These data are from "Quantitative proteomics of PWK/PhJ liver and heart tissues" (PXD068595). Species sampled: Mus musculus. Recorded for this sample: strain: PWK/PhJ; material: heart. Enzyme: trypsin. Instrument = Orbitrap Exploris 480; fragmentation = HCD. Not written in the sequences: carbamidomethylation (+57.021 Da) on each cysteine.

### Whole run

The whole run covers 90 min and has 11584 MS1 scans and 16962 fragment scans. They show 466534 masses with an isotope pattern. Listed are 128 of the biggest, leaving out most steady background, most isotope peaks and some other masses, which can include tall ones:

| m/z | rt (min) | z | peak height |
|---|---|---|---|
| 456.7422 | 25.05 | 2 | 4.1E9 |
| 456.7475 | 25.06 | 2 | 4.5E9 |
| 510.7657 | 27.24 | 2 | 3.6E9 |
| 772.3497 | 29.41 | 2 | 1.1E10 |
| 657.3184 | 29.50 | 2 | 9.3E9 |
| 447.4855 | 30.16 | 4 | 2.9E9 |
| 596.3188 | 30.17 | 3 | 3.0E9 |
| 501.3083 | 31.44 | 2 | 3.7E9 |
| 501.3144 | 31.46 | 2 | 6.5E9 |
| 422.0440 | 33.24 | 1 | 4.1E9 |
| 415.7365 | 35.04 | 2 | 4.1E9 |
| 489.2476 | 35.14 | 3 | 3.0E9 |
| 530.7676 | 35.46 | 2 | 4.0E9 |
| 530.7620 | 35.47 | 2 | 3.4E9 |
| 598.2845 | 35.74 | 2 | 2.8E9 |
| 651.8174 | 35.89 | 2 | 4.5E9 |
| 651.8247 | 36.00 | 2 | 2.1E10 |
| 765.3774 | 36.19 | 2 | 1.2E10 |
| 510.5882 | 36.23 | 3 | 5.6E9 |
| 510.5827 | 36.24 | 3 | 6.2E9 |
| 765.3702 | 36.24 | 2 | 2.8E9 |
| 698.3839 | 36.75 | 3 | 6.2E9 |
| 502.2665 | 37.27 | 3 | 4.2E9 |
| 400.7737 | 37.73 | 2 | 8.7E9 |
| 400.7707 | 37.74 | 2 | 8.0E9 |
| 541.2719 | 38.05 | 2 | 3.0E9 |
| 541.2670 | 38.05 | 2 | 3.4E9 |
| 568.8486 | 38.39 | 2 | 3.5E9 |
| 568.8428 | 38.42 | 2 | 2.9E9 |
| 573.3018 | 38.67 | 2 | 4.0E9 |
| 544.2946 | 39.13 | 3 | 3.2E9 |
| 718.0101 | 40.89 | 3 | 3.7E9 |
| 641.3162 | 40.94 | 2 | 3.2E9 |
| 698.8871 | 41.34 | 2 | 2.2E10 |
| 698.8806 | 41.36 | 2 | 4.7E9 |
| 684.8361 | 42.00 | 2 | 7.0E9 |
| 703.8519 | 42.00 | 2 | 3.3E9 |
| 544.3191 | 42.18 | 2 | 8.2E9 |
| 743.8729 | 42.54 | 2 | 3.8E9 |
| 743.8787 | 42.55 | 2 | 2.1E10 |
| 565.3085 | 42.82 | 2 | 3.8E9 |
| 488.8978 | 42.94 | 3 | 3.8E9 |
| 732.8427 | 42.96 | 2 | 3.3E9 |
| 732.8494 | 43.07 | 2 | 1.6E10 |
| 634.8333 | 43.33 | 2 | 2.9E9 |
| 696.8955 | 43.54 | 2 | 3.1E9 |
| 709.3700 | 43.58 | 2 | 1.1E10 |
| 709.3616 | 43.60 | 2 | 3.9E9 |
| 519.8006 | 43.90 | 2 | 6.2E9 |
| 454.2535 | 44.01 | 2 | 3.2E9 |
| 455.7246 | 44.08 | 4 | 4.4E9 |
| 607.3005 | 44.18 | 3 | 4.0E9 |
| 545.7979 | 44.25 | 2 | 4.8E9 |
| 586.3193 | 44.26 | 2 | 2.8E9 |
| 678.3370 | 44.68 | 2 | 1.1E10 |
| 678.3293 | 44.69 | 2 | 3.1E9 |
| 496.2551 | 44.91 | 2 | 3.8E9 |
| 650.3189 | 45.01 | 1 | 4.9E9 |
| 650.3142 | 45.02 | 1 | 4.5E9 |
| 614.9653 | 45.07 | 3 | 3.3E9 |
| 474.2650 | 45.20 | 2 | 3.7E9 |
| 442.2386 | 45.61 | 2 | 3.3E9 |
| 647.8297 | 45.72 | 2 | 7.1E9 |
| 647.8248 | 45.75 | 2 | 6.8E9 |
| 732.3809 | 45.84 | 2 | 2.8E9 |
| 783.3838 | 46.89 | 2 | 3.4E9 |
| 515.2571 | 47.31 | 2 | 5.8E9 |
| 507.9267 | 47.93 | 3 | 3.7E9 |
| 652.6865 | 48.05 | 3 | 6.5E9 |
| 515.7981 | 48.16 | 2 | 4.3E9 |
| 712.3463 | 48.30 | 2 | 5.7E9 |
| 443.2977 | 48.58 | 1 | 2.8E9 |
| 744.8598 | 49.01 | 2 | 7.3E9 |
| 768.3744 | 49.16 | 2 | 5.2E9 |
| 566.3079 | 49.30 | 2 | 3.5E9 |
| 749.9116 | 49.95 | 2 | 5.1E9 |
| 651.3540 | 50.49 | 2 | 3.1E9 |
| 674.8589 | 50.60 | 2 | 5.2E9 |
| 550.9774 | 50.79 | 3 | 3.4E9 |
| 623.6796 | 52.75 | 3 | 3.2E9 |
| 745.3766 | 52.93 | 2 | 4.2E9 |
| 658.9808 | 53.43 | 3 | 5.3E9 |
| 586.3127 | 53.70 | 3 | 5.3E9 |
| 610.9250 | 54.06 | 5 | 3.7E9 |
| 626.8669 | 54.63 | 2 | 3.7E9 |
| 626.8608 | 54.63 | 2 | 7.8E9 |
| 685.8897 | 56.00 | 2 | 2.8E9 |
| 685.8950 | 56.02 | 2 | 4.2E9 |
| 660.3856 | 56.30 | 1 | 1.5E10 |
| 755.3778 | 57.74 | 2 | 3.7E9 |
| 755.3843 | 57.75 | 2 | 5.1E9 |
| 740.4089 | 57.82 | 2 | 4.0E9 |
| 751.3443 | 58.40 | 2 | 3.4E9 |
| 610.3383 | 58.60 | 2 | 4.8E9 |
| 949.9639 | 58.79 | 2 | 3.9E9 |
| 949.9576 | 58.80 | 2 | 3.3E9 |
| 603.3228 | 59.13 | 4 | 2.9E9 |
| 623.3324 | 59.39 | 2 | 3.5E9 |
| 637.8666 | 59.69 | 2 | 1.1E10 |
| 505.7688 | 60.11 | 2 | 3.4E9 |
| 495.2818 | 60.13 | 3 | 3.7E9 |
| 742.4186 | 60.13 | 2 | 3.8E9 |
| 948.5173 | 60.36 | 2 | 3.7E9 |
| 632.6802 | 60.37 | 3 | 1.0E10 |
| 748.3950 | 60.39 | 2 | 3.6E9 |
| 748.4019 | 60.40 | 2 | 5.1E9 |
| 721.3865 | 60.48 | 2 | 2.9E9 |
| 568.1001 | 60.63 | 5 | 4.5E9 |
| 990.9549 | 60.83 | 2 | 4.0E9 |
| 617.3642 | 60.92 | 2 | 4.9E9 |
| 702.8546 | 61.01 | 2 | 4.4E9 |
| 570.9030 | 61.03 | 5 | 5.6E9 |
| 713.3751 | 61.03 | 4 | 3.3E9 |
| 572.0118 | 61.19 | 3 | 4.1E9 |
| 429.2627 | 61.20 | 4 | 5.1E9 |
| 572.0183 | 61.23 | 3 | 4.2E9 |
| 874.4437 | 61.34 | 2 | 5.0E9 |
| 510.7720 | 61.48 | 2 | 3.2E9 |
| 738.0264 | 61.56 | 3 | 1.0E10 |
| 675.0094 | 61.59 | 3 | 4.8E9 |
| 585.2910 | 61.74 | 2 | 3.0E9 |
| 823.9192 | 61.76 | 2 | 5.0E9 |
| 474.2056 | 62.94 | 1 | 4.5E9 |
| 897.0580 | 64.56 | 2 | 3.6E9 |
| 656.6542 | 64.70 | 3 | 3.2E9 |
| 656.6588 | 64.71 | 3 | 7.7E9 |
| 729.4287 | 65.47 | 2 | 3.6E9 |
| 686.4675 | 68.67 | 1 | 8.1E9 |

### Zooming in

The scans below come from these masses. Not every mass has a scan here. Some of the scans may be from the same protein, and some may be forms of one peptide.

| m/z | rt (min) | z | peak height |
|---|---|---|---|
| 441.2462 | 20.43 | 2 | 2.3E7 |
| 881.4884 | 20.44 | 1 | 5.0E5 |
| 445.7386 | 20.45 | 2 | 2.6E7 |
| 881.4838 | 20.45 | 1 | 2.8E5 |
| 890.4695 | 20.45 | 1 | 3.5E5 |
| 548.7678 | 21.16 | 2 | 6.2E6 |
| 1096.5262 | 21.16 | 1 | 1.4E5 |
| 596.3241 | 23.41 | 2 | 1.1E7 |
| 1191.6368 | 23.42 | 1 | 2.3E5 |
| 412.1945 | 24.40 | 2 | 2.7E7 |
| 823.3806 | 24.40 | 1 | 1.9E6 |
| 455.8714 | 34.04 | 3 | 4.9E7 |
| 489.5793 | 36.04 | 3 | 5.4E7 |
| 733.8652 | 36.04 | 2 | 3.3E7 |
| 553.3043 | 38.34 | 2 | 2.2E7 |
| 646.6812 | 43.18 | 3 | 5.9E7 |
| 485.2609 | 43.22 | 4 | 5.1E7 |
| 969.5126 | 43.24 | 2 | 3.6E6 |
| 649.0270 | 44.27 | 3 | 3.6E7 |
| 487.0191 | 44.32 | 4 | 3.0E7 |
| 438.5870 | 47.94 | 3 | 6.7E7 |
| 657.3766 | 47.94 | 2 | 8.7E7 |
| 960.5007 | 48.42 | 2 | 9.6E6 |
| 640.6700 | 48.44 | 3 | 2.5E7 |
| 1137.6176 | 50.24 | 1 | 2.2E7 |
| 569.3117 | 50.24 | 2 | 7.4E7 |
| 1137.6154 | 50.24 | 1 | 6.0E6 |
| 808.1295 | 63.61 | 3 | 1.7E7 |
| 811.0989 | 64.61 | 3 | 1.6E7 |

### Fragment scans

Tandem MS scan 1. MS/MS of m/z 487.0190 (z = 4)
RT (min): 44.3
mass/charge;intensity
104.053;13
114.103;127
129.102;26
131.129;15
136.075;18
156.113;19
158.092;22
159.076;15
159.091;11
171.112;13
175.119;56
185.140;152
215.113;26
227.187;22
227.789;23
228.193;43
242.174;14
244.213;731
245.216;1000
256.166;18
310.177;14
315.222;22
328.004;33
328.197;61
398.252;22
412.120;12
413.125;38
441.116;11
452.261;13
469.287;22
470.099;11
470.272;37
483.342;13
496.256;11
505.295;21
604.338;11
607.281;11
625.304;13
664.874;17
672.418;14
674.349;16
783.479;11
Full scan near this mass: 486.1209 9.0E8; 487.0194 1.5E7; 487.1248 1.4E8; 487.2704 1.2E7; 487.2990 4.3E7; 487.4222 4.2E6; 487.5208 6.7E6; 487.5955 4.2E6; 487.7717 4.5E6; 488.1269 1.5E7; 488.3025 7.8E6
Assignments: y2 +YK 310.177, y3 +W 496.256, y4 +E 625.304, y11 2+ 674.349, b4 398.252, b5 2+ +I 256.166, b7 2+ +SG 328.197, b8 +K 783.479, b10 2+ +PE 505.295, b12 2+ +PT 604.338, y1-H2O 129.102, y4-H2O 607.281, Y immonium 136.075, W immonium 159.091
Sequences that fit: {"LRAGISGKPEPTIEWYK": 0.90}

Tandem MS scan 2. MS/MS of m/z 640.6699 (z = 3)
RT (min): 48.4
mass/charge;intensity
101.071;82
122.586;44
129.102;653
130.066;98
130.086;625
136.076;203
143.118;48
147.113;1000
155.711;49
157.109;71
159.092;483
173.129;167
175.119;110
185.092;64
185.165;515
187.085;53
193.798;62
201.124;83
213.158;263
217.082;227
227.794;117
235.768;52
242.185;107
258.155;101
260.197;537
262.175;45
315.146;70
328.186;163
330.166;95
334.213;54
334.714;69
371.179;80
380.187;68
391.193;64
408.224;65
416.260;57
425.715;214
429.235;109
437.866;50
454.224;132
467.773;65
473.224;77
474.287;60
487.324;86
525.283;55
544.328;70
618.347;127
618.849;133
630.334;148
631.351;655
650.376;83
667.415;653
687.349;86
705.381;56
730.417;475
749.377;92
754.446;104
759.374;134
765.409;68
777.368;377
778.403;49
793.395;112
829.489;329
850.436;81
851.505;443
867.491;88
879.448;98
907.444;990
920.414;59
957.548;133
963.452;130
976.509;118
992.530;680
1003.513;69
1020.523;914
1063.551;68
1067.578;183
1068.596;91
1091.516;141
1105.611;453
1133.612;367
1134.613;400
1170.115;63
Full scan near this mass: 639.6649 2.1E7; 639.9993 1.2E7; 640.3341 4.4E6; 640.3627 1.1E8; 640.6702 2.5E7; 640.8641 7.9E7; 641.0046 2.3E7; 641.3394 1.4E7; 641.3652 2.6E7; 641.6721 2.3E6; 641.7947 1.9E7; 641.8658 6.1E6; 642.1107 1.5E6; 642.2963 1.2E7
Assignments: y1 +R 175.119, y4 +AVA 416.260, y6 +SQ 631.351, y7 +V 730.417, y8 +V 829.489, y9 +Q 957.548, b7 777.368, b8 +W 963.452, b9 +Q 1091.516, y1-H2O 157.109, b7-H2O 2+ 380.187, b8-H2O 2+ 473.224, a2 258.155, a7 749.377, Q immonium 101.071, W immonium 159.092
Sequences that fit: {"RETTSTTWQVVSQAVAR": 0.99}
Apparently also in the isolation window: RTPFGAYGGLLK (2+, m/z 640.36): y1 147.113, y2 260.197, y5 487.324, b6 630.334, b7 793.395, b9 907.444, b10 1020.523, b11 1133.612

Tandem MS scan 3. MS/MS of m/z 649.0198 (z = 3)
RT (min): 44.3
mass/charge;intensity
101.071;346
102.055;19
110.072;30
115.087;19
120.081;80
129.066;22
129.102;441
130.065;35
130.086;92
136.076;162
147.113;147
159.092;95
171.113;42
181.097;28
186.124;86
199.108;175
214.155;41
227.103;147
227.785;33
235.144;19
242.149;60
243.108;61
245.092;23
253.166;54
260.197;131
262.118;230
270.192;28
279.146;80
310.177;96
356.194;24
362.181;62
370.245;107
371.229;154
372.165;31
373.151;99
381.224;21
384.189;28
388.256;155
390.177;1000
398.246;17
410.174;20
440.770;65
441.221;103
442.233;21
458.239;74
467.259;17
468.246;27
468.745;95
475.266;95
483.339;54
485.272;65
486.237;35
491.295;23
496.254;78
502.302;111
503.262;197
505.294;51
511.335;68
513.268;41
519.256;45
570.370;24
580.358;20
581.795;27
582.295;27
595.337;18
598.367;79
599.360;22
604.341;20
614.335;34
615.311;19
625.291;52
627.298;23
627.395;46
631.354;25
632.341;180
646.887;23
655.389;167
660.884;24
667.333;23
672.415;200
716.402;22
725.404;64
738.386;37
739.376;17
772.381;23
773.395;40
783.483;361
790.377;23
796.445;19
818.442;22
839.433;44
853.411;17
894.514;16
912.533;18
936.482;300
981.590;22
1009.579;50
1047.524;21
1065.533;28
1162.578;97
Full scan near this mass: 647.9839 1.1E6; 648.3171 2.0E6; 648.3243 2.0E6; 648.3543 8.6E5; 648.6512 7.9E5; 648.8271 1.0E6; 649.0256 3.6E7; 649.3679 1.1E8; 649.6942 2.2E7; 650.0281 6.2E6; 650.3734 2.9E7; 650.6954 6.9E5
Same neutral mass as scan 1, at another charge and at about the same time. Recurring here: that scan's b4, b8, b10 2+, b12 2+, y2, y3 and y4.
Assignments: y1 +K 147.113, y2 +Y 310.177, y3 +W 496.254, y4 +E 625.291, y5 +I 738.386, y6 +T 839.433, y7 +P 936.482, y7 2+ 468.745, y8 +E 1065.533, y9 +P 1162.578, y9 2+ 581.795, b2 +LR 270.192, b4 +AG 398.246, b5 +I 511.335, b6 +S 598.367, b7 +G 655.389, b8 +K 783.483, b9 2+ +P 440.770, b10 +E 1009.579, b10 2+ 505.294, b12 2+ +PT 604.341, b13 2+ +I 660.884, b14 2+ +E 725.404, b15 2+ +W 818.442, y1-H2O 129.102, y1-NH3 130.086, y8-H2O 1047.524, b2-NH3 253.166, b4-NH3 381.224, b6-H2O 580.358, b12-H2O 2+ 595.337, b14-H2O 2+ 716.402, a5 483.339, a6 570.370, a7 627.395, a10 981.590, int. AGI 242.149, int. PEPTIE 667.333, int. PTIEWY 790.377, E immonium 102.055, Y immonium 136.076, W immonium 159.092, y9 2+ isotope 582.295
Sequences that fit: {"LRAGISGKPEPTIEWYK": 0.90}

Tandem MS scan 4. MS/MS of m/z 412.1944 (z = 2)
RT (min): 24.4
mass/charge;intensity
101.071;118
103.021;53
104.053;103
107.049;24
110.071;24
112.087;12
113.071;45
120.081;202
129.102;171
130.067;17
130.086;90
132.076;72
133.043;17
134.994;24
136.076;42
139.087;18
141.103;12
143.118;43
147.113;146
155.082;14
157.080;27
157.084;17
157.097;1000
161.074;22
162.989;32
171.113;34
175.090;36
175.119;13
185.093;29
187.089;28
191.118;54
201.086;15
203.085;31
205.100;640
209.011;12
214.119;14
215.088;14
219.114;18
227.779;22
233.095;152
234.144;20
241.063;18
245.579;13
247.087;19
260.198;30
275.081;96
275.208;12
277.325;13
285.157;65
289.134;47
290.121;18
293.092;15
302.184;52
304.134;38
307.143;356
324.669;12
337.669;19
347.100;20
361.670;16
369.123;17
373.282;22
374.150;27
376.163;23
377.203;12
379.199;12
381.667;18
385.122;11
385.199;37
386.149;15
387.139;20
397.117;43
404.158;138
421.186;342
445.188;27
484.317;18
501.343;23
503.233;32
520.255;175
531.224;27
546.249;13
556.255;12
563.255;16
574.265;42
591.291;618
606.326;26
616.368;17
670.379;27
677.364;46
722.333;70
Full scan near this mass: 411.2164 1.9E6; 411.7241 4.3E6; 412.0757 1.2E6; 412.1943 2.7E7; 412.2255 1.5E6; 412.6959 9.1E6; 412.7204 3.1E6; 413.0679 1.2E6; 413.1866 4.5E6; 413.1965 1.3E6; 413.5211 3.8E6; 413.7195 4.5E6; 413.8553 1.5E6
Assignments: y1 +K 147.113, y2 +C 307.143, y3 +N 421.186, y4 +V 520.255, y5 +A 591.291, y6 +M 722.333, y6 2+ 361.670, b2 +TM 233.095, b3 +A 304.134, y1-H2O 129.102, y1-NH3 130.086, y2-H2O 289.134, y2-NH3 290.121, y3-NH3 404.158, y4-NH3 503.233, y5-NH3 574.265, b2-H2O 215.088, a2 205.100, int. AV-CO 143.118, int. AV 171.113, int. MA-CO 175.090, int. MA 203.085, int. VN 214.119, int. NC-CO 247.087, int. NC 275.081, int. AVN 285.157, int. VNC 374.150, int. AVNC 445.188, M immonium 104.053, C(cam) immonium 133.043
Sequences that fit: {"TMAVNCK": 0.99}

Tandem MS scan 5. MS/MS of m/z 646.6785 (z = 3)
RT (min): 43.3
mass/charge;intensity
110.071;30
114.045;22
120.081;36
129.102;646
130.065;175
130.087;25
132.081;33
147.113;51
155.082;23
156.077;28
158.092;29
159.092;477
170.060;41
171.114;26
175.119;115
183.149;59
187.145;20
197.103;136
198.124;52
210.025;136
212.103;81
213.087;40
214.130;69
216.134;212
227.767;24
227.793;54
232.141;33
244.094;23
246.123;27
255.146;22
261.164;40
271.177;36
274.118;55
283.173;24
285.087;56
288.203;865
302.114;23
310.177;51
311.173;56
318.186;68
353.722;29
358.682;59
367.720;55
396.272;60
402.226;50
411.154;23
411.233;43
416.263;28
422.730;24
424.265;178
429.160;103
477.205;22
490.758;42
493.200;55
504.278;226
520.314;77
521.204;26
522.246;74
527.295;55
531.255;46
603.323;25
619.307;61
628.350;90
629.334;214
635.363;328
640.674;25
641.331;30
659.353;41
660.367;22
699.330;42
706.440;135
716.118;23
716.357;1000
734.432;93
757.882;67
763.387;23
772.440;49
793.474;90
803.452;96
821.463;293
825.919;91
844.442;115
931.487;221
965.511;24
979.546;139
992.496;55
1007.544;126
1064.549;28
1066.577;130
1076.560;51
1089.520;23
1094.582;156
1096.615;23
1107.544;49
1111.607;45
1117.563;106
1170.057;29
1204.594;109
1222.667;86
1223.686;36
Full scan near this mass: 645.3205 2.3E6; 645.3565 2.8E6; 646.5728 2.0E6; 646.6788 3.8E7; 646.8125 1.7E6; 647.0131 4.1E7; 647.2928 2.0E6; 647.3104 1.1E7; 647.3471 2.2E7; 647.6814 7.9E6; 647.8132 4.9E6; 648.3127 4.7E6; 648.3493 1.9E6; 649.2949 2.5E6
Assignments: y1 +R 175.119, y2 +L 288.203, y4 +TD 504.278, y5 +D 619.307, y6 +P 716.357, y6 2+ 358.682, y7 2+ +K 422.730, y8 +S 931.487, y9 +W 1117.563, y10 +S 1204.594, y13 2+ +PNV 757.882, b2 +GR 214.130, b4 +PI 424.265, b5 2+ +P 261.164, b6 +N 635.363, b6 2+ 318.186, b7 +V 734.432, b7 2+ 367.720, b8 +S 821.463, b8 2+ 411.233, b9 +W 1007.544, b10 +S 1094.582, b11 +K 1222.667, b12 2+ +P 660.367, b15 2+ +DTD 825.919, y1-NH3 158.092, y2-NH3 271.177, y6-NH3 699.330, b2-NH3 197.103, b8-H2O 803.452, b8-H2O 2+ 402.226, b10-H2O 1076.560, b11-NH3 2+ 603.323, a4 396.272, a7 706.440, a9 979.546, a10 1066.577, prec-H2O 3+ 640.674, int. SK-H2O 198.124, int. PN 212.103, int. PD 213.087, int. SK 216.134, int. SW-CO 246.123, int. SW 274.118, int. PNV 311.173, int. PDTD 429.160, W immonium 159.092
Sequences that fit: {"GRPIPNVSWSKPDTDLR": 0.99}

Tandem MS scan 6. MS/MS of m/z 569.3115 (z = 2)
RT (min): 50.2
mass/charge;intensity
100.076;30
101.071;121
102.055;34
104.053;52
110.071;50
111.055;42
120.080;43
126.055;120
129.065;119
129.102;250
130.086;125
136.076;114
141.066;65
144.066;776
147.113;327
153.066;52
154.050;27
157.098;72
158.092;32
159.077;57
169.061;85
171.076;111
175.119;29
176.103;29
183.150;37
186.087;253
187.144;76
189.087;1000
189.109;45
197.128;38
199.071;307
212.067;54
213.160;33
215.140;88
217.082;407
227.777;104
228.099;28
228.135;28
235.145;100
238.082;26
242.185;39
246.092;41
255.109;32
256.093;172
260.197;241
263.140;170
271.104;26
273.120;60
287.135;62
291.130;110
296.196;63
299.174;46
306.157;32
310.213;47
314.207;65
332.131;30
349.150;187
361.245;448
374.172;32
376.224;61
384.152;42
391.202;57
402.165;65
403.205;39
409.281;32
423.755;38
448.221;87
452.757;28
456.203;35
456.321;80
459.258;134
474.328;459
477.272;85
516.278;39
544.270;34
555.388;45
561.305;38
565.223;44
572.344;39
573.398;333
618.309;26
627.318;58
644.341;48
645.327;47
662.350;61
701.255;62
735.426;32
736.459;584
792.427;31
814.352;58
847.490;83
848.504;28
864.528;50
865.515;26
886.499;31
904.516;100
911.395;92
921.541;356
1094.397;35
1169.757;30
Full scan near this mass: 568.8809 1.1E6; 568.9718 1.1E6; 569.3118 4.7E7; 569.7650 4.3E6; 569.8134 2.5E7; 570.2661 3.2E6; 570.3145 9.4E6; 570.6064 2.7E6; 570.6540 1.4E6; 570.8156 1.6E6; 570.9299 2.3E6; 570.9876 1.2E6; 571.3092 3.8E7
Assignments: y1 +K 147.113, y2 +L 260.197, y3 +T 361.245, y4 +L 474.328, y5 +V 573.398, y6 +Y 736.459, y7 +Q 864.528, y8 +G 921.541, b2 +DT 217.082, b4 +GQ 402.165, b5 +Y 565.223, y1-H2O 129.102, y1-NH3 130.086, y2-H2O 242.185, y4-H2O 456.321, y5-H2O 555.388, y7-NH3 847.490, y7-H2O 2+ 423.755, y8-NH3 904.516, y8-NH3 2+ 452.757, b2-H2O 199.071, b3-H2O 256.093, b4-H2O 384.152, a2 189.087, int. TG-H2O 141.066, int. GQ-CO 158.092, int. TG 159.077, int. GQ 186.087, int. LT-CO 187.144, int. LT-H2O 197.128, int. VL 213.160, int. LT 215.140, int. YV-CO 235.145, int. YV 263.140, int. TGQ 287.135, int. VLT-H2O 296.196, int. VLT 314.207, int. GQY 349.150, int. YVL 376.224, int. GQYV 448.221, int. YVLT 477.272, Q immonium 101.071, Y immonium 136.076
Sequences that fit: {"DTGQYVLTLK": 0.99}

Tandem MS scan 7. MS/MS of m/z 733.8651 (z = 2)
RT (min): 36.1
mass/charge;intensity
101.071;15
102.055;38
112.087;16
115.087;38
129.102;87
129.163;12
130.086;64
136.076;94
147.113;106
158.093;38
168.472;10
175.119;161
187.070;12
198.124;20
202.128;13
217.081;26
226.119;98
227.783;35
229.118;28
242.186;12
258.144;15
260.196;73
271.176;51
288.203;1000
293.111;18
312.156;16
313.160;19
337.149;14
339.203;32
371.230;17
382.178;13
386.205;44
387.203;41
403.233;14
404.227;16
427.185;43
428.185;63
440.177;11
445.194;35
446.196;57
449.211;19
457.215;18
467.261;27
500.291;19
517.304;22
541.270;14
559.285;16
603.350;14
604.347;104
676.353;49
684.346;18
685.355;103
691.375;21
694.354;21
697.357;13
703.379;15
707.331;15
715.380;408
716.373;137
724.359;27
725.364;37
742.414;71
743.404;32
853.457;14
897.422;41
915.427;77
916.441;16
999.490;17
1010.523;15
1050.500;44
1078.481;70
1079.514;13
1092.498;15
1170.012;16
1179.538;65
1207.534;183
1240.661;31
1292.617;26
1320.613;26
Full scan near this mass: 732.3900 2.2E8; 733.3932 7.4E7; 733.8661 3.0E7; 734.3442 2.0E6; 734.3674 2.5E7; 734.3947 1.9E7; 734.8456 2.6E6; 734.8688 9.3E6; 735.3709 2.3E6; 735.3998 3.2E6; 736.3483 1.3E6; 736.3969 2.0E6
Assignments: y1 +K 147.113, y2 +L 260.196, y8 897.422, y8 2+ 449.211, y9 +L 1010.523, y12 2+ +ANR 676.353, b2 +DA 187.070, b4 +NR 457.215, b6 +LN 684.346, b9 +SGS 915.427, b10 +Y 1078.481, b11 +E 1207.534, b12 +L 1320.613, y1-H2O 129.102, y1-NH3 130.086, y2-H2O 242.186, y3-H2O 371.230, a10 1050.500, a11 1179.538, a12 1292.617, E immonium 102.055, R-NH3 immonium 112.087, Y immonium 136.076
Sequences that fit: {"DANRLNSGSYELK": 0.99}

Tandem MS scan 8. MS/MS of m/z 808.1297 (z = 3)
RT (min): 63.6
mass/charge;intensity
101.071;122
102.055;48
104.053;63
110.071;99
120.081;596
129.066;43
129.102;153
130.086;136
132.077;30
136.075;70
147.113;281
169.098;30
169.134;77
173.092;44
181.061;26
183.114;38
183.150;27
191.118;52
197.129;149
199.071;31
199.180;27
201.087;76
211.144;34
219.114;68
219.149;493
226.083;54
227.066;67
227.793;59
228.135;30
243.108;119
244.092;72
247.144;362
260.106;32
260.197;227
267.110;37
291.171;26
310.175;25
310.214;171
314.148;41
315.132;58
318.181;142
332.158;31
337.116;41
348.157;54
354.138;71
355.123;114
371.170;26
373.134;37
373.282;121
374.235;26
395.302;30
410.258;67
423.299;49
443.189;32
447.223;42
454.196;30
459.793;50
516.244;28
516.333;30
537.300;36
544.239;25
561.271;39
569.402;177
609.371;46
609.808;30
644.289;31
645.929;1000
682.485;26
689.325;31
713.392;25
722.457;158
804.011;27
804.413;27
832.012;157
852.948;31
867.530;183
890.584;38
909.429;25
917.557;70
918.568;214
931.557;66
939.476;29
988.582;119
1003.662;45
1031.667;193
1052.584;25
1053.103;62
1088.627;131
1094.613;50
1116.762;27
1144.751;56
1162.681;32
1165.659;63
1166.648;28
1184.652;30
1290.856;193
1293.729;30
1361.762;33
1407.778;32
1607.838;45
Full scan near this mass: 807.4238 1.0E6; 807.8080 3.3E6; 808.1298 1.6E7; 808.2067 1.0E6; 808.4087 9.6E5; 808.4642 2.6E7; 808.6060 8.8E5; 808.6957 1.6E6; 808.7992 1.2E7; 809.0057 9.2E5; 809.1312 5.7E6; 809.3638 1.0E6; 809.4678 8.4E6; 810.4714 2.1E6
Assignments: y1 +K 147.113, y2 +I 260.197, y3 +L 373.282, y5 +PV 569.402, y6 +L 682.485, y11 1290.856, y11 2+ 645.929, y15 2+ 832.012, y16 2+ +A 867.530, y17 2+ +Q 931.557, y18 2+ +N 988.582, y19 2+ +E 1053.103, y20 2+ +A 1088.627, b2 +VF 247.144, b3 +A 318.181, b4 +E 447.223, b5 +N 561.271, b6 +Q 689.325, y1-H2O 129.102, y1-NH3 130.086, b5-NH3 544.239, a2 219.149, int. AG 129.066, int. PV-CO 169.134, int. AE-CO 173.092, int. LP-CO 183.150, int. FA-CO 191.118, int. PV 197.129, int. AE 201.087, int. LP 211.144, int. FA 219.114, int. EN-H2O 226.083, int. NQ 243.108, int. EN 244.092, int. LPV 310.214, int. NQA 314.148, int. AEN 315.132, int. FAE 348.157, int. NQAG 371.170, int. LLPV 423.299, int. AENQ 443.189, int. PRELL 609.371, int. PRELLL 722.457, Q immonium 101.071, E immonium 102.055, F immonium 120.081
Sequences that fit: {"VFAENQAGLSDPRELLLPVLIK": 0.99}

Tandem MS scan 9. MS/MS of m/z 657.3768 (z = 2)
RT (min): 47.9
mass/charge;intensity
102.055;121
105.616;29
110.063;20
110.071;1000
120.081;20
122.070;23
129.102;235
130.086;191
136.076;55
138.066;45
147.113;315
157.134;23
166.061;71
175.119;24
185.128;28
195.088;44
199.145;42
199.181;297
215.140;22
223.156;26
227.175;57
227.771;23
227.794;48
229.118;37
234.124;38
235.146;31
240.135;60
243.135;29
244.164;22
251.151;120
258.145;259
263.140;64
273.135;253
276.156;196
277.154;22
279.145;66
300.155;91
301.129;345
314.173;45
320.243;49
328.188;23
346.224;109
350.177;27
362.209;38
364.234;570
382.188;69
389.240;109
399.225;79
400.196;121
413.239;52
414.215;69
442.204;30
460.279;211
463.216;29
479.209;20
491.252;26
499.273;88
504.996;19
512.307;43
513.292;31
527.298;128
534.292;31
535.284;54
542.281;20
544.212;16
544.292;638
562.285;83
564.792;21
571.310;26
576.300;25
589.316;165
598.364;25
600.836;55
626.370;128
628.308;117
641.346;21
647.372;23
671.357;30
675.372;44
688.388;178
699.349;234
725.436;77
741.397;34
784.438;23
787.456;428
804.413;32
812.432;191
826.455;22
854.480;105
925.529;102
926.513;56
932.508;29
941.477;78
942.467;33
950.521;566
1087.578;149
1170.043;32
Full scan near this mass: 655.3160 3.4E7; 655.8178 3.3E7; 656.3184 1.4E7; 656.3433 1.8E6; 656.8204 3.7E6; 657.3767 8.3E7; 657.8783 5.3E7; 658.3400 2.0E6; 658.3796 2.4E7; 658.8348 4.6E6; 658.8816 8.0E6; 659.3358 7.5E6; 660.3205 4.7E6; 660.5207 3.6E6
Assignments: y1 +K 147.113, y2 +E 276.156, y3 +L 389.240, y4 +A 460.279, y5 +E 589.316, y6 +V 688.388, y7 +V 787.456, y8 +Y 950.521, y9 +H 1087.578, y9 2+ 544.292, y10 2+ +I 600.836, b2 +II 227.175, b3 +H 364.234, b4 +Y 527.298, b5 +V 626.370, b6 +V 725.436, b7 +E 854.480, y1-H2O 129.102, y1-NH3 130.086, y2-H2O 258.145, y5-H2O 571.310, y6-NH3 671.357, y8-H2O 932.508, y9-H2O 2+ 535.284, b3-H2O 346.224, a2 199.181, int. AL-CO 157.134, int. AL 185.128, int. VV 199.145, int. LE-CO 215.140, int. IH-CO 223.156, int. VE 229.118, int. YV-CO 235.146, int. LE 243.135, int. IH 251.151, int. YV 263.140, int. HY-CO 273.135, int. VEA 300.155, int. HY 301.129, int. EAL 314.173, int. VVE 328.188, int. YVV 362.209, int. VVEA 399.225, int. HYV 400.196, int. VEAL 413.239, int. IHY 414.215, int. YVVE 491.252, E immonium 102.055, H immonium 110.071, Y immonium 136.076
Sequences that fit: {"IIHYVVEALEK": 0.99}

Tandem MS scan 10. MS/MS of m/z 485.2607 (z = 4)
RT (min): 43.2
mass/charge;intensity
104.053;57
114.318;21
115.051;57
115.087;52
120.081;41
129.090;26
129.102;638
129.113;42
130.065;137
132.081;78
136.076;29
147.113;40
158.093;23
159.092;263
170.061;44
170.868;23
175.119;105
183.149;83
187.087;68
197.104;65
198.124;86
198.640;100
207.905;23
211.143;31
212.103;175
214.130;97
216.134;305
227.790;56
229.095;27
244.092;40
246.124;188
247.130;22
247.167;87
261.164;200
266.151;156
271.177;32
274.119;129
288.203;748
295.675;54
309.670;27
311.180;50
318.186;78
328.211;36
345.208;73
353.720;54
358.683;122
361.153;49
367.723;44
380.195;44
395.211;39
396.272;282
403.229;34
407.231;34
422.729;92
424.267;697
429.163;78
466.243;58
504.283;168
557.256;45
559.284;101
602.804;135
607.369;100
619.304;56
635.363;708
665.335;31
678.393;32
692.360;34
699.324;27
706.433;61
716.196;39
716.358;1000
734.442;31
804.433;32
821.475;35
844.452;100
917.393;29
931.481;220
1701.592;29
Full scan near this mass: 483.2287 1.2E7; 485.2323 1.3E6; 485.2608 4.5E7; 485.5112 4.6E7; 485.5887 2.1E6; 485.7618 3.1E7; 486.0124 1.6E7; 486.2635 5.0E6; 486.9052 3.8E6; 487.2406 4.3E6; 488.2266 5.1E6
Same neutral mass as scan 5, in a different charge state and at about the same time. Recurring here: scan 5's y1, y2, y4, y5, y6, y6 2+, y7 2+ and y8.
Assignments: y1 +R 175.119, y2 +L 288.203, y3 +D 403.229, y4 +T 504.283, y5 +D 619.304, y6 +P 716.358, y6 2+ 358.683, y7 +K 844.452, y7 2+ 422.729, y8 +S 931.481, y8 2+ 466.243, y9 2+ +W 559.284, y10 2+ +S 602.804, b2 +GR 214.130, b3 +P 311.180, b4 +I 424.267, b5 2+ +P 261.164, b6 +N 635.363, b6 2+ 318.186, b7 +V 734.442, b7 2+ 367.723, b8 +S 821.475, y1-NH3 158.093, y2-NH3 271.177, y6-NH3 699.324, b2-NH3 197.104, b6-NH3 2+ 309.670, b8-NH3 804.433, a4 396.272, a6 607.369, a7 706.433, int. PI-CO 183.149, int. SK-H2O 198.124, int. PI 211.143, int. PN 212.103, int. SK 216.134, int. SW-CO 246.124, int. SW 274.119, int. SWS 361.153, int. PDTD 429.163, R immonium 129.113, W immonium 159.092
Sequences that fit: {"GRPIPNVSWSKPDTDLR": 0.99}

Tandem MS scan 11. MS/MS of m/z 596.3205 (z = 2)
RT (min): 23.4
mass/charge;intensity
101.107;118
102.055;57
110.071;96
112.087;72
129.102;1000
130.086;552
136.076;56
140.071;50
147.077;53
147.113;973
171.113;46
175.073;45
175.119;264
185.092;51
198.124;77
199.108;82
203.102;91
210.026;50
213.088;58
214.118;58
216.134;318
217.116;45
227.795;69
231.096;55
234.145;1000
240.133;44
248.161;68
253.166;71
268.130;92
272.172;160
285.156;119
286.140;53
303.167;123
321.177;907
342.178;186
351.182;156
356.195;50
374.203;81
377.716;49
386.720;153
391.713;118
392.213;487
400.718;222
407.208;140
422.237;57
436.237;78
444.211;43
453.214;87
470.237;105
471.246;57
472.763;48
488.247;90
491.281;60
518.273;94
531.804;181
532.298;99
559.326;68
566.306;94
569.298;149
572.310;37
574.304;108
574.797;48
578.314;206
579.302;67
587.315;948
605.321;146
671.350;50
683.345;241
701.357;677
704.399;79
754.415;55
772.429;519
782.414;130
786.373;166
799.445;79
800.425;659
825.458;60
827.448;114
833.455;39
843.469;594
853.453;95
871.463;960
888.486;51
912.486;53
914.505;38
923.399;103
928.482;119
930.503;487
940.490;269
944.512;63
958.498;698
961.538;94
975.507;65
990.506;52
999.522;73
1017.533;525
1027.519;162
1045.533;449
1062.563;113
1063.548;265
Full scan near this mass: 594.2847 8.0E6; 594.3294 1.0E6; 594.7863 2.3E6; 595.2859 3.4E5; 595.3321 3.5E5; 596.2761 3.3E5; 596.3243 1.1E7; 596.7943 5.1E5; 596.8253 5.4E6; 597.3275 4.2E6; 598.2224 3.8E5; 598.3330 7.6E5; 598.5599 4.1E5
Assignments: y1 +K 147.113, y2 +S 234.145, y3 +S 321.177, y4 +A 392.213, y5 +V 491.281, y6 +N 605.321, y6 2+ 303.167, y7 +V 704.399, y9 +TR 961.538, y10 2+ +T 531.804, b2 +ET 231.096, b4 +TR 488.247, b5 +V 587.315, b6 +N 701.357, b6 2+ 351.182, b7 +V 800.425, b7 2+ 400.718, b8 +A 871.463, b8 2+ 436.237, b9 +S 958.498, b10 +S 1045.533, y1-H2O 129.102, y1-NH3 130.086, y2-H2O 216.134, y2-NH3 217.116, y4-H2O 374.203, y8-NH3 843.469, y8-NH3 2+ 422.237, y9-NH3 944.512, y9-NH3 2+ 472.763, b2-H2O 213.088, b4-H2O 470.237, b5-H2O 569.298, b5-H2O 2+ 285.156, b6-H2O 683.345, b6-H2O 2+ 342.178, b7-H2O 782.414, b7-H2O 2+ 391.713, b8-H2O 853.453, b9-H2O 940.490, b10-H2O 1027.519, a1 102.055, a2 203.102, a7 772.429, a9 930.503, a10 1017.533, int. SS-CO 147.077, int. VA 171.113, int. SS 175.073, int. VN 214.118, K immonium 101.107, R-NH3 immonium 112.087
Sequences that fit: {"ETTRVNVASSK": 0.99}

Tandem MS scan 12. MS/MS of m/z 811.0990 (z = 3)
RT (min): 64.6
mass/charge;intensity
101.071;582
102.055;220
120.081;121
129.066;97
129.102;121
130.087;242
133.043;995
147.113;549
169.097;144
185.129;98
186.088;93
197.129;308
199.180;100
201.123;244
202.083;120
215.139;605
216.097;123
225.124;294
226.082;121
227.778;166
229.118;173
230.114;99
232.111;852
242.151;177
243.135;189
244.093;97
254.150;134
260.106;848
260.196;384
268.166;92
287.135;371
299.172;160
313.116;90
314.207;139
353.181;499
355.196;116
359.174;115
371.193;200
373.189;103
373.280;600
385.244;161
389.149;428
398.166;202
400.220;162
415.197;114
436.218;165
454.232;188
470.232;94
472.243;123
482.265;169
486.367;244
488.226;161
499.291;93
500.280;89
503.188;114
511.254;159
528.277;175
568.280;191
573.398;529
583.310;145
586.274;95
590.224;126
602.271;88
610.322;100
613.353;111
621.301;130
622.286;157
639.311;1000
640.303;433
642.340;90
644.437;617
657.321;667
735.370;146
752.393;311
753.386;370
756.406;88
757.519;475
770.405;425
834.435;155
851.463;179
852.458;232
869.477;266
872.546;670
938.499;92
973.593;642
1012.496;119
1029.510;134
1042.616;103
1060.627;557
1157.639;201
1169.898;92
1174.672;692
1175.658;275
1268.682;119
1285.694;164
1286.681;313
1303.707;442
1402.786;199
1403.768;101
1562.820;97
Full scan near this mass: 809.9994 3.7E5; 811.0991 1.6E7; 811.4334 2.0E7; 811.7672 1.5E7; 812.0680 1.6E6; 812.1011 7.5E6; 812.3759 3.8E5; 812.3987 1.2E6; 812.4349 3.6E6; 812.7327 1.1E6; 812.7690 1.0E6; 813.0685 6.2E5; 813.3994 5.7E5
Assignments: y1 +K 147.113, y2 +I 260.196, y3 +L 373.280, y4 +I 486.367, y5 +S 573.398, y6 +A 644.437, y7 +L 757.519, y8 +D 872.546, y9 +T 973.593, y10 +S 1060.627, y11 +N 1174.672, y12 +E 1303.707, y13 +V 1402.786, y14 +C 1562.820, b2 +EL 243.135, b3 +Q 371.193, b4 +T 472.243, b6 +NA 657.321, b7 +L 770.405, b8 +V 869.477, b9 +C 1029.510, y1-H2O 129.102, y1-NH3 130.087, y6-NH3 2+ 314.207, y10-H2O 1042.616, y11-NH3 1157.639, y12-H2O 1285.694, y12-NH3 1286.681, b2-H2O 225.124, b3-H2O 353.181, b4-H2O 454.232, b5-H2O 568.280, b6-H2O 639.311, b6-NH3 640.303, b7-H2O 752.393, b7-NH3 753.386, b8-H2O 851.463, b8-NH3 852.458, a1 102.055, a2 215.139, int. AL 185.129, int. NA 186.088, int. SI 201.123, int. NS 202.083, int. TN 216.097, int. EN-H2O 226.082, int. VE 229.118, int. QT 230.114, int. VC-CO 232.111, int. LQ 242.151, int. EN 244.093, int. VC 260.106, int. TNA 287.135, int. NAL 299.172, int. VCV 359.174, int. LVC 373.189, int. LASI 385.244, int. CVE 389.149, int. TNAL 400.220, int. QTNA 415.197, Q immonium 101.071, C(cam) immonium 133.043
Sequences that fit: {"ELQTNALVCVENSTDLASILIK": 0.99}

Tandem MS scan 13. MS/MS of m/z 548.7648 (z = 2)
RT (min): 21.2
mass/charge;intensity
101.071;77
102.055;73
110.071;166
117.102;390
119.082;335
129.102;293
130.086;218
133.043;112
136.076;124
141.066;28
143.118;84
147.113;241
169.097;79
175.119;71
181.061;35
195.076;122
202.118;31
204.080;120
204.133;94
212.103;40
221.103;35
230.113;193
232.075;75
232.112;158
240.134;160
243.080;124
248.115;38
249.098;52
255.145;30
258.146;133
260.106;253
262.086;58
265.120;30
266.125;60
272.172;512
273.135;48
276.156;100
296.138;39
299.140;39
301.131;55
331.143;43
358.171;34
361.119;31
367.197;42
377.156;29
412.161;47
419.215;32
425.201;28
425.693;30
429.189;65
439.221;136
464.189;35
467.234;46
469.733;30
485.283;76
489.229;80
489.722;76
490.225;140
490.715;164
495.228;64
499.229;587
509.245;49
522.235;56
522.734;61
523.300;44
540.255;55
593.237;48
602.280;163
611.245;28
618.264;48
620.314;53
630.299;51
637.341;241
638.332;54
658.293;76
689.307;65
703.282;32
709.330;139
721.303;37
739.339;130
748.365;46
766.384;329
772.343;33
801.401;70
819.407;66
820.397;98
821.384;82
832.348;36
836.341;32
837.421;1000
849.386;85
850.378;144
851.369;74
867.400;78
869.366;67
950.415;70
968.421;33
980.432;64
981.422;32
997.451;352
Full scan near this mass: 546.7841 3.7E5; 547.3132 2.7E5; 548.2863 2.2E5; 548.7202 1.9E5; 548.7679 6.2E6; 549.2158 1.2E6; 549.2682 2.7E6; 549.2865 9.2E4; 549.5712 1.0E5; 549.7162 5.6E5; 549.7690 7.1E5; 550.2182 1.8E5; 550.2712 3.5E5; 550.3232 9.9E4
Assignments: y1 +K 147.113, y2 +G 204.133, y3 +Y 367.197, y4 +R 523.300, y5 +N 637.341, y6 +E 766.384, y7 +A 837.421, y7 2+ 419.215, y8 +C 997.451, y8 2+ 499.229, b2 +VC 260.106, b3 +A 331.143, b8 950.415, y1-H2O 129.102, y1-NH3 130.086, y5-NH3 620.314, y7-H2O 819.407, y7-NH3 820.397, y8-NH3 980.432, y8-H2O 2+ 490.225, y8-NH3 2+ 490.715, a2 232.112, prec-NH3 2+ 540.255, int. CA-CO 204.080, int. CA 232.075, int. CAE 361.119, E immonium 102.055, C(cam) immonium 133.043, Y immonium 136.076
Sequences that fit: {"VCAENRYGK": 0.99}
Apparently also in the isolation window: TQQHYYEK (2+, m/z 548.76): b2 230.113, y2 276.156, b3 358.171, y3 439.221, b4 495.228, y4 602.280, b5 658.293, y5 739.339, y6 867.400

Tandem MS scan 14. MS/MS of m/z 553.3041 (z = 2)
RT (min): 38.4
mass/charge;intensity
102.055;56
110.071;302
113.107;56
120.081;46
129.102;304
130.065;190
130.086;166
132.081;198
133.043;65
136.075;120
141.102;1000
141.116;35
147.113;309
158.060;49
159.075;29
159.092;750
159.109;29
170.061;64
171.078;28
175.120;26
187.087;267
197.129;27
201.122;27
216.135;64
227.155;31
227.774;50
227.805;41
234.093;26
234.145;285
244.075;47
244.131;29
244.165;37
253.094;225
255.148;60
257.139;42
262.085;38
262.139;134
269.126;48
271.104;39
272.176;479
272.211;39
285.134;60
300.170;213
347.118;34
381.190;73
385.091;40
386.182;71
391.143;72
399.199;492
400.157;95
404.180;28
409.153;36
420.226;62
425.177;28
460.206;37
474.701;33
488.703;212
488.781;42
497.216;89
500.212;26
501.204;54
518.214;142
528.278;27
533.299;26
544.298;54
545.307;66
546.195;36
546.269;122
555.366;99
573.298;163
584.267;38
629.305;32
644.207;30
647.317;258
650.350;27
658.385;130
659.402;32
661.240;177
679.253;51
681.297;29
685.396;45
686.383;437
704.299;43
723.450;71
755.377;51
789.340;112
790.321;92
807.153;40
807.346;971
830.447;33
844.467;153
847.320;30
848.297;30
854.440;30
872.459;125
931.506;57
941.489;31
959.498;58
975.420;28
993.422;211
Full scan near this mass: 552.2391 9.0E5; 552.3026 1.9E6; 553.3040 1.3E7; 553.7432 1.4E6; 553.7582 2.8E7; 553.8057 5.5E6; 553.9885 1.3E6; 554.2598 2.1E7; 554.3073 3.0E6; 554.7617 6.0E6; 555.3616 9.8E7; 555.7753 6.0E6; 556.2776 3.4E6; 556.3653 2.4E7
Assignments: y1 +K 147.113, y2 +S 234.145, y3 +W 420.226, y4 +L 533.299, y8 2+ 488.781, b5 573.298, b6 +L 686.383, b7 +W 872.459, b8 +S 959.498, y1-H2O 129.102, y1-NH3 130.086, y2-H2O 216.135, b2-NH3 269.126, b7-H2O 854.440, b8-H2O 941.489, a1 102.055, a5 545.307, a6 658.385, a7 844.467, prec-H2O 2+ 544.298, W immonium 159.092
Sequences that fit: {"ERSSILWSK": 0.99}
Apparently also in the isolation window: LWCTFHDK (2+, m/z 553.76): y2 262.139, b2 300.170, y3 399.199, y4 546.269, y5 647.317, y6 807.346, y7 993.422

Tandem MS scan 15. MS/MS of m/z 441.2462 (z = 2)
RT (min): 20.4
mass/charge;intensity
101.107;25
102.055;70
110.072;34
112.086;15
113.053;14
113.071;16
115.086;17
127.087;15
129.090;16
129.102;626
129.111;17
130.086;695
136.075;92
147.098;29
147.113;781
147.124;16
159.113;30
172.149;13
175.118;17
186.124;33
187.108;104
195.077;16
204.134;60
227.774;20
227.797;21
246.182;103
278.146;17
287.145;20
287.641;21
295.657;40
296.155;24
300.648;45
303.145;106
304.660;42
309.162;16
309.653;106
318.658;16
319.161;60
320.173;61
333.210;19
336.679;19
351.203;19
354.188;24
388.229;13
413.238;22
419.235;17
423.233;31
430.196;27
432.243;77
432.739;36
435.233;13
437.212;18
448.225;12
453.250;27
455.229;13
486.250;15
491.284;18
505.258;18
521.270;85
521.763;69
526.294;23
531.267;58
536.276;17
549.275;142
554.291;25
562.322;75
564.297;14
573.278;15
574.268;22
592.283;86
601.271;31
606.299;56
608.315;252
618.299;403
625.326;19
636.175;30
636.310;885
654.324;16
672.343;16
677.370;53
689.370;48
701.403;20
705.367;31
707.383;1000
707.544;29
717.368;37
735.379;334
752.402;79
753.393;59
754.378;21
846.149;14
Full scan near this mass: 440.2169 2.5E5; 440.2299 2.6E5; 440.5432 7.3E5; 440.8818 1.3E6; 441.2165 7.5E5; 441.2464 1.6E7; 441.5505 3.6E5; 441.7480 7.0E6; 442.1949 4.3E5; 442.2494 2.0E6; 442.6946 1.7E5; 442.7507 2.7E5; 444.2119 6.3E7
Assignments: y1 +K 147.113, y2 +V 246.182, y3 +S 333.210, y5 +GT 491.284, y6 +A 562.322, b2 +YR 320.173, b4 +AG 448.225, b5 +T 549.275, b6 +S 636.310, b6 2+ 318.658, b7 +V 735.379, y1-H2O 129.102, y1-NH3 130.086, y7-NH3 701.403, y7-NH3 2+ 351.203, b2-NH3 303.145, b5-H2O 531.267, b6-H2O 618.299, b6-H2O 2+ 309.653, b7-H2O 717.368, a6 608.315, a7 707.383, prec-H2O 2+ 432.243, prec-NH3 2+ 432.739, int. SV-CO 159.113, int. SV 187.108, K immonium 101.107, R-NH3 immonium 112.086, Y immonium 136.075
Sequences that fit: {"YRAGTSVK": 0.99}

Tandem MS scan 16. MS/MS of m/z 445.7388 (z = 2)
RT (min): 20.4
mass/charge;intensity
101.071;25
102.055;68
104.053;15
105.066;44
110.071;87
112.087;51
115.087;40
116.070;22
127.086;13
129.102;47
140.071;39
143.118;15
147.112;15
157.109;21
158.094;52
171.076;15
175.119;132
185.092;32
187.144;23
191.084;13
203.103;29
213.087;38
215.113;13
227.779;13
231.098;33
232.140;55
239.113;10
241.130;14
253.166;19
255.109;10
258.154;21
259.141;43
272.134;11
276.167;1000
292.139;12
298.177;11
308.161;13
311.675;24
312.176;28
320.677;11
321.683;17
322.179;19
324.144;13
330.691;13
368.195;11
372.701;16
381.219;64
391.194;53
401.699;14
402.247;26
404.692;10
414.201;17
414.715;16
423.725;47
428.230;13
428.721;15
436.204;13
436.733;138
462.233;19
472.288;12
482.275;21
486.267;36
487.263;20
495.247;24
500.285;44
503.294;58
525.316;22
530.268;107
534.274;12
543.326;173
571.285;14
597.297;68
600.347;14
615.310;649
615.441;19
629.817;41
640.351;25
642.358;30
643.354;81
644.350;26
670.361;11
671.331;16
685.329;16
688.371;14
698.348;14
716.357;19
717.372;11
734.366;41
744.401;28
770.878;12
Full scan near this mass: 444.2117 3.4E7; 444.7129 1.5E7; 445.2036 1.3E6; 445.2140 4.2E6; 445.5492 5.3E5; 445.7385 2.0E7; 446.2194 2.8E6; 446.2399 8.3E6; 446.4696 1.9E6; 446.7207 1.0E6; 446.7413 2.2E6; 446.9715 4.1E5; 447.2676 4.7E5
Assignments: y1 +R 175.119, y2 +T 276.167, y3 +D 391.194, y5 2+ +IR 330.691, y6 2+ +T 381.219, b2 +ET 231.098, b4 +IR 500.285, b5 +D 615.310, b5 2+ 308.161, b6 +T 716.357, y1-H2O 157.109, y1-NH3 158.094, y2-H2O 258.154, y2-NH3 259.141, y4-NH3 530.268, y5-NH3 643.354, y5-NH3 2+ 322.179, y6-NH3 744.401, y6-NH3 2+ 372.701, b2-H2O 213.087, b4-H2O 482.275, b5-H2O 597.297, b6-H2O 698.348, a1 102.055, a2 203.103, a4 472.288, prec-H2O 2+ 436.733, int. RD 272.134, int. TIRD 486.267, R-NH3 immonium 112.087
Sequences that fit: {"ETIRDTR": 0.90}

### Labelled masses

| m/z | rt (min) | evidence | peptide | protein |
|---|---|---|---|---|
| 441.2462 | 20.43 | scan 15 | YRAGTSVK | Ttn |
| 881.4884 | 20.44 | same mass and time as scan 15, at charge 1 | YRAGTSVK | Ttn |
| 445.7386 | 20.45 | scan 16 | ETIRDTR | Ttn |
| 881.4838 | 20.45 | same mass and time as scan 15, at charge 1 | YRAGTSVK | Ttn |
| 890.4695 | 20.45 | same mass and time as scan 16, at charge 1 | ETIRDTR | Ttn |
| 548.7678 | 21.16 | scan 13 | VCAENRYGK | Ttn |
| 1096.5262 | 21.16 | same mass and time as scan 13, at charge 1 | VCAENRYGK | Ttn |
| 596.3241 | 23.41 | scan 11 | ETTRVNVASSK | Ttn |
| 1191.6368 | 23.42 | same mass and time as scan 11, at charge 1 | ETTRVNVASSK | Ttn |
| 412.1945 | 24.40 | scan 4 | TMAVNCK | Ttn |
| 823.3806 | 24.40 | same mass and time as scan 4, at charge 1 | TMAVNCK | Ttn |
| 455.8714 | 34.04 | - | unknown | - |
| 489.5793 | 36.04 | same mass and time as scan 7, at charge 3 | DANRLNSGSYELK | Ttn |
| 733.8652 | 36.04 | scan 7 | DANRLNSGSYELK | Ttn |
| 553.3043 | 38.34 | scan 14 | ERSSILWSK | Ttn |
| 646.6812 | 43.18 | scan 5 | GRPIPNVSWSKPDTDLR | Ttn |
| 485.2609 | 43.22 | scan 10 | GRPIPNVSWSKPDTDLR | Ttn |
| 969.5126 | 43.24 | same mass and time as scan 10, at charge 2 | GRPIPNVSWSKPDTDLR | Ttn |
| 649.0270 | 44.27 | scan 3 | LRAGISGKPEPTIEWYK | Ttn |
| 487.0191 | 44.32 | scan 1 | LRAGISGKPEPTIEWYK | Ttn |
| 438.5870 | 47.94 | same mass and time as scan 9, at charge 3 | IIHYVVEALEK | Ttn |
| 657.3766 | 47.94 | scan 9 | IIHYVVEALEK | Ttn |
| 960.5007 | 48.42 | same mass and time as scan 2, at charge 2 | RETTSTTWQVVSQAVAR | Ttn |
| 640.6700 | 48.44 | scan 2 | RETTSTTWQVVSQAVAR | Ttn |
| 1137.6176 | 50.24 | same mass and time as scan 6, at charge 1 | DTGQYVLTLK | Ttn |
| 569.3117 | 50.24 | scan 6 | DTGQYVLTLK | Ttn |
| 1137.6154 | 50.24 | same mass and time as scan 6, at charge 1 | DTGQYVLTLK | Ttn |
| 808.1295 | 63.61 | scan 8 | VFAENQAGLSDPRELLLPVLIK | Ttn |
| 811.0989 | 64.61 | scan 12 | ELQTNALVCVENSTDLASILIK | Ttn |

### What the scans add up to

- Scans 1, 2, 3, 4, 5, 6, 7, 8, 9, 10, 11, 12, 13, 14, 15 and 16: 14 peptides of Titin (Ttn, A2ASS6). These scans cover residues 27226-27236, 27316-27332, 27350-27358, 27416-27424, 27645-27654, 27661-27667, 28001-28017, 28195-28205, 28236-28257, 28673-28697, 28701-28735 and 28907-28913 of its 35213 residues.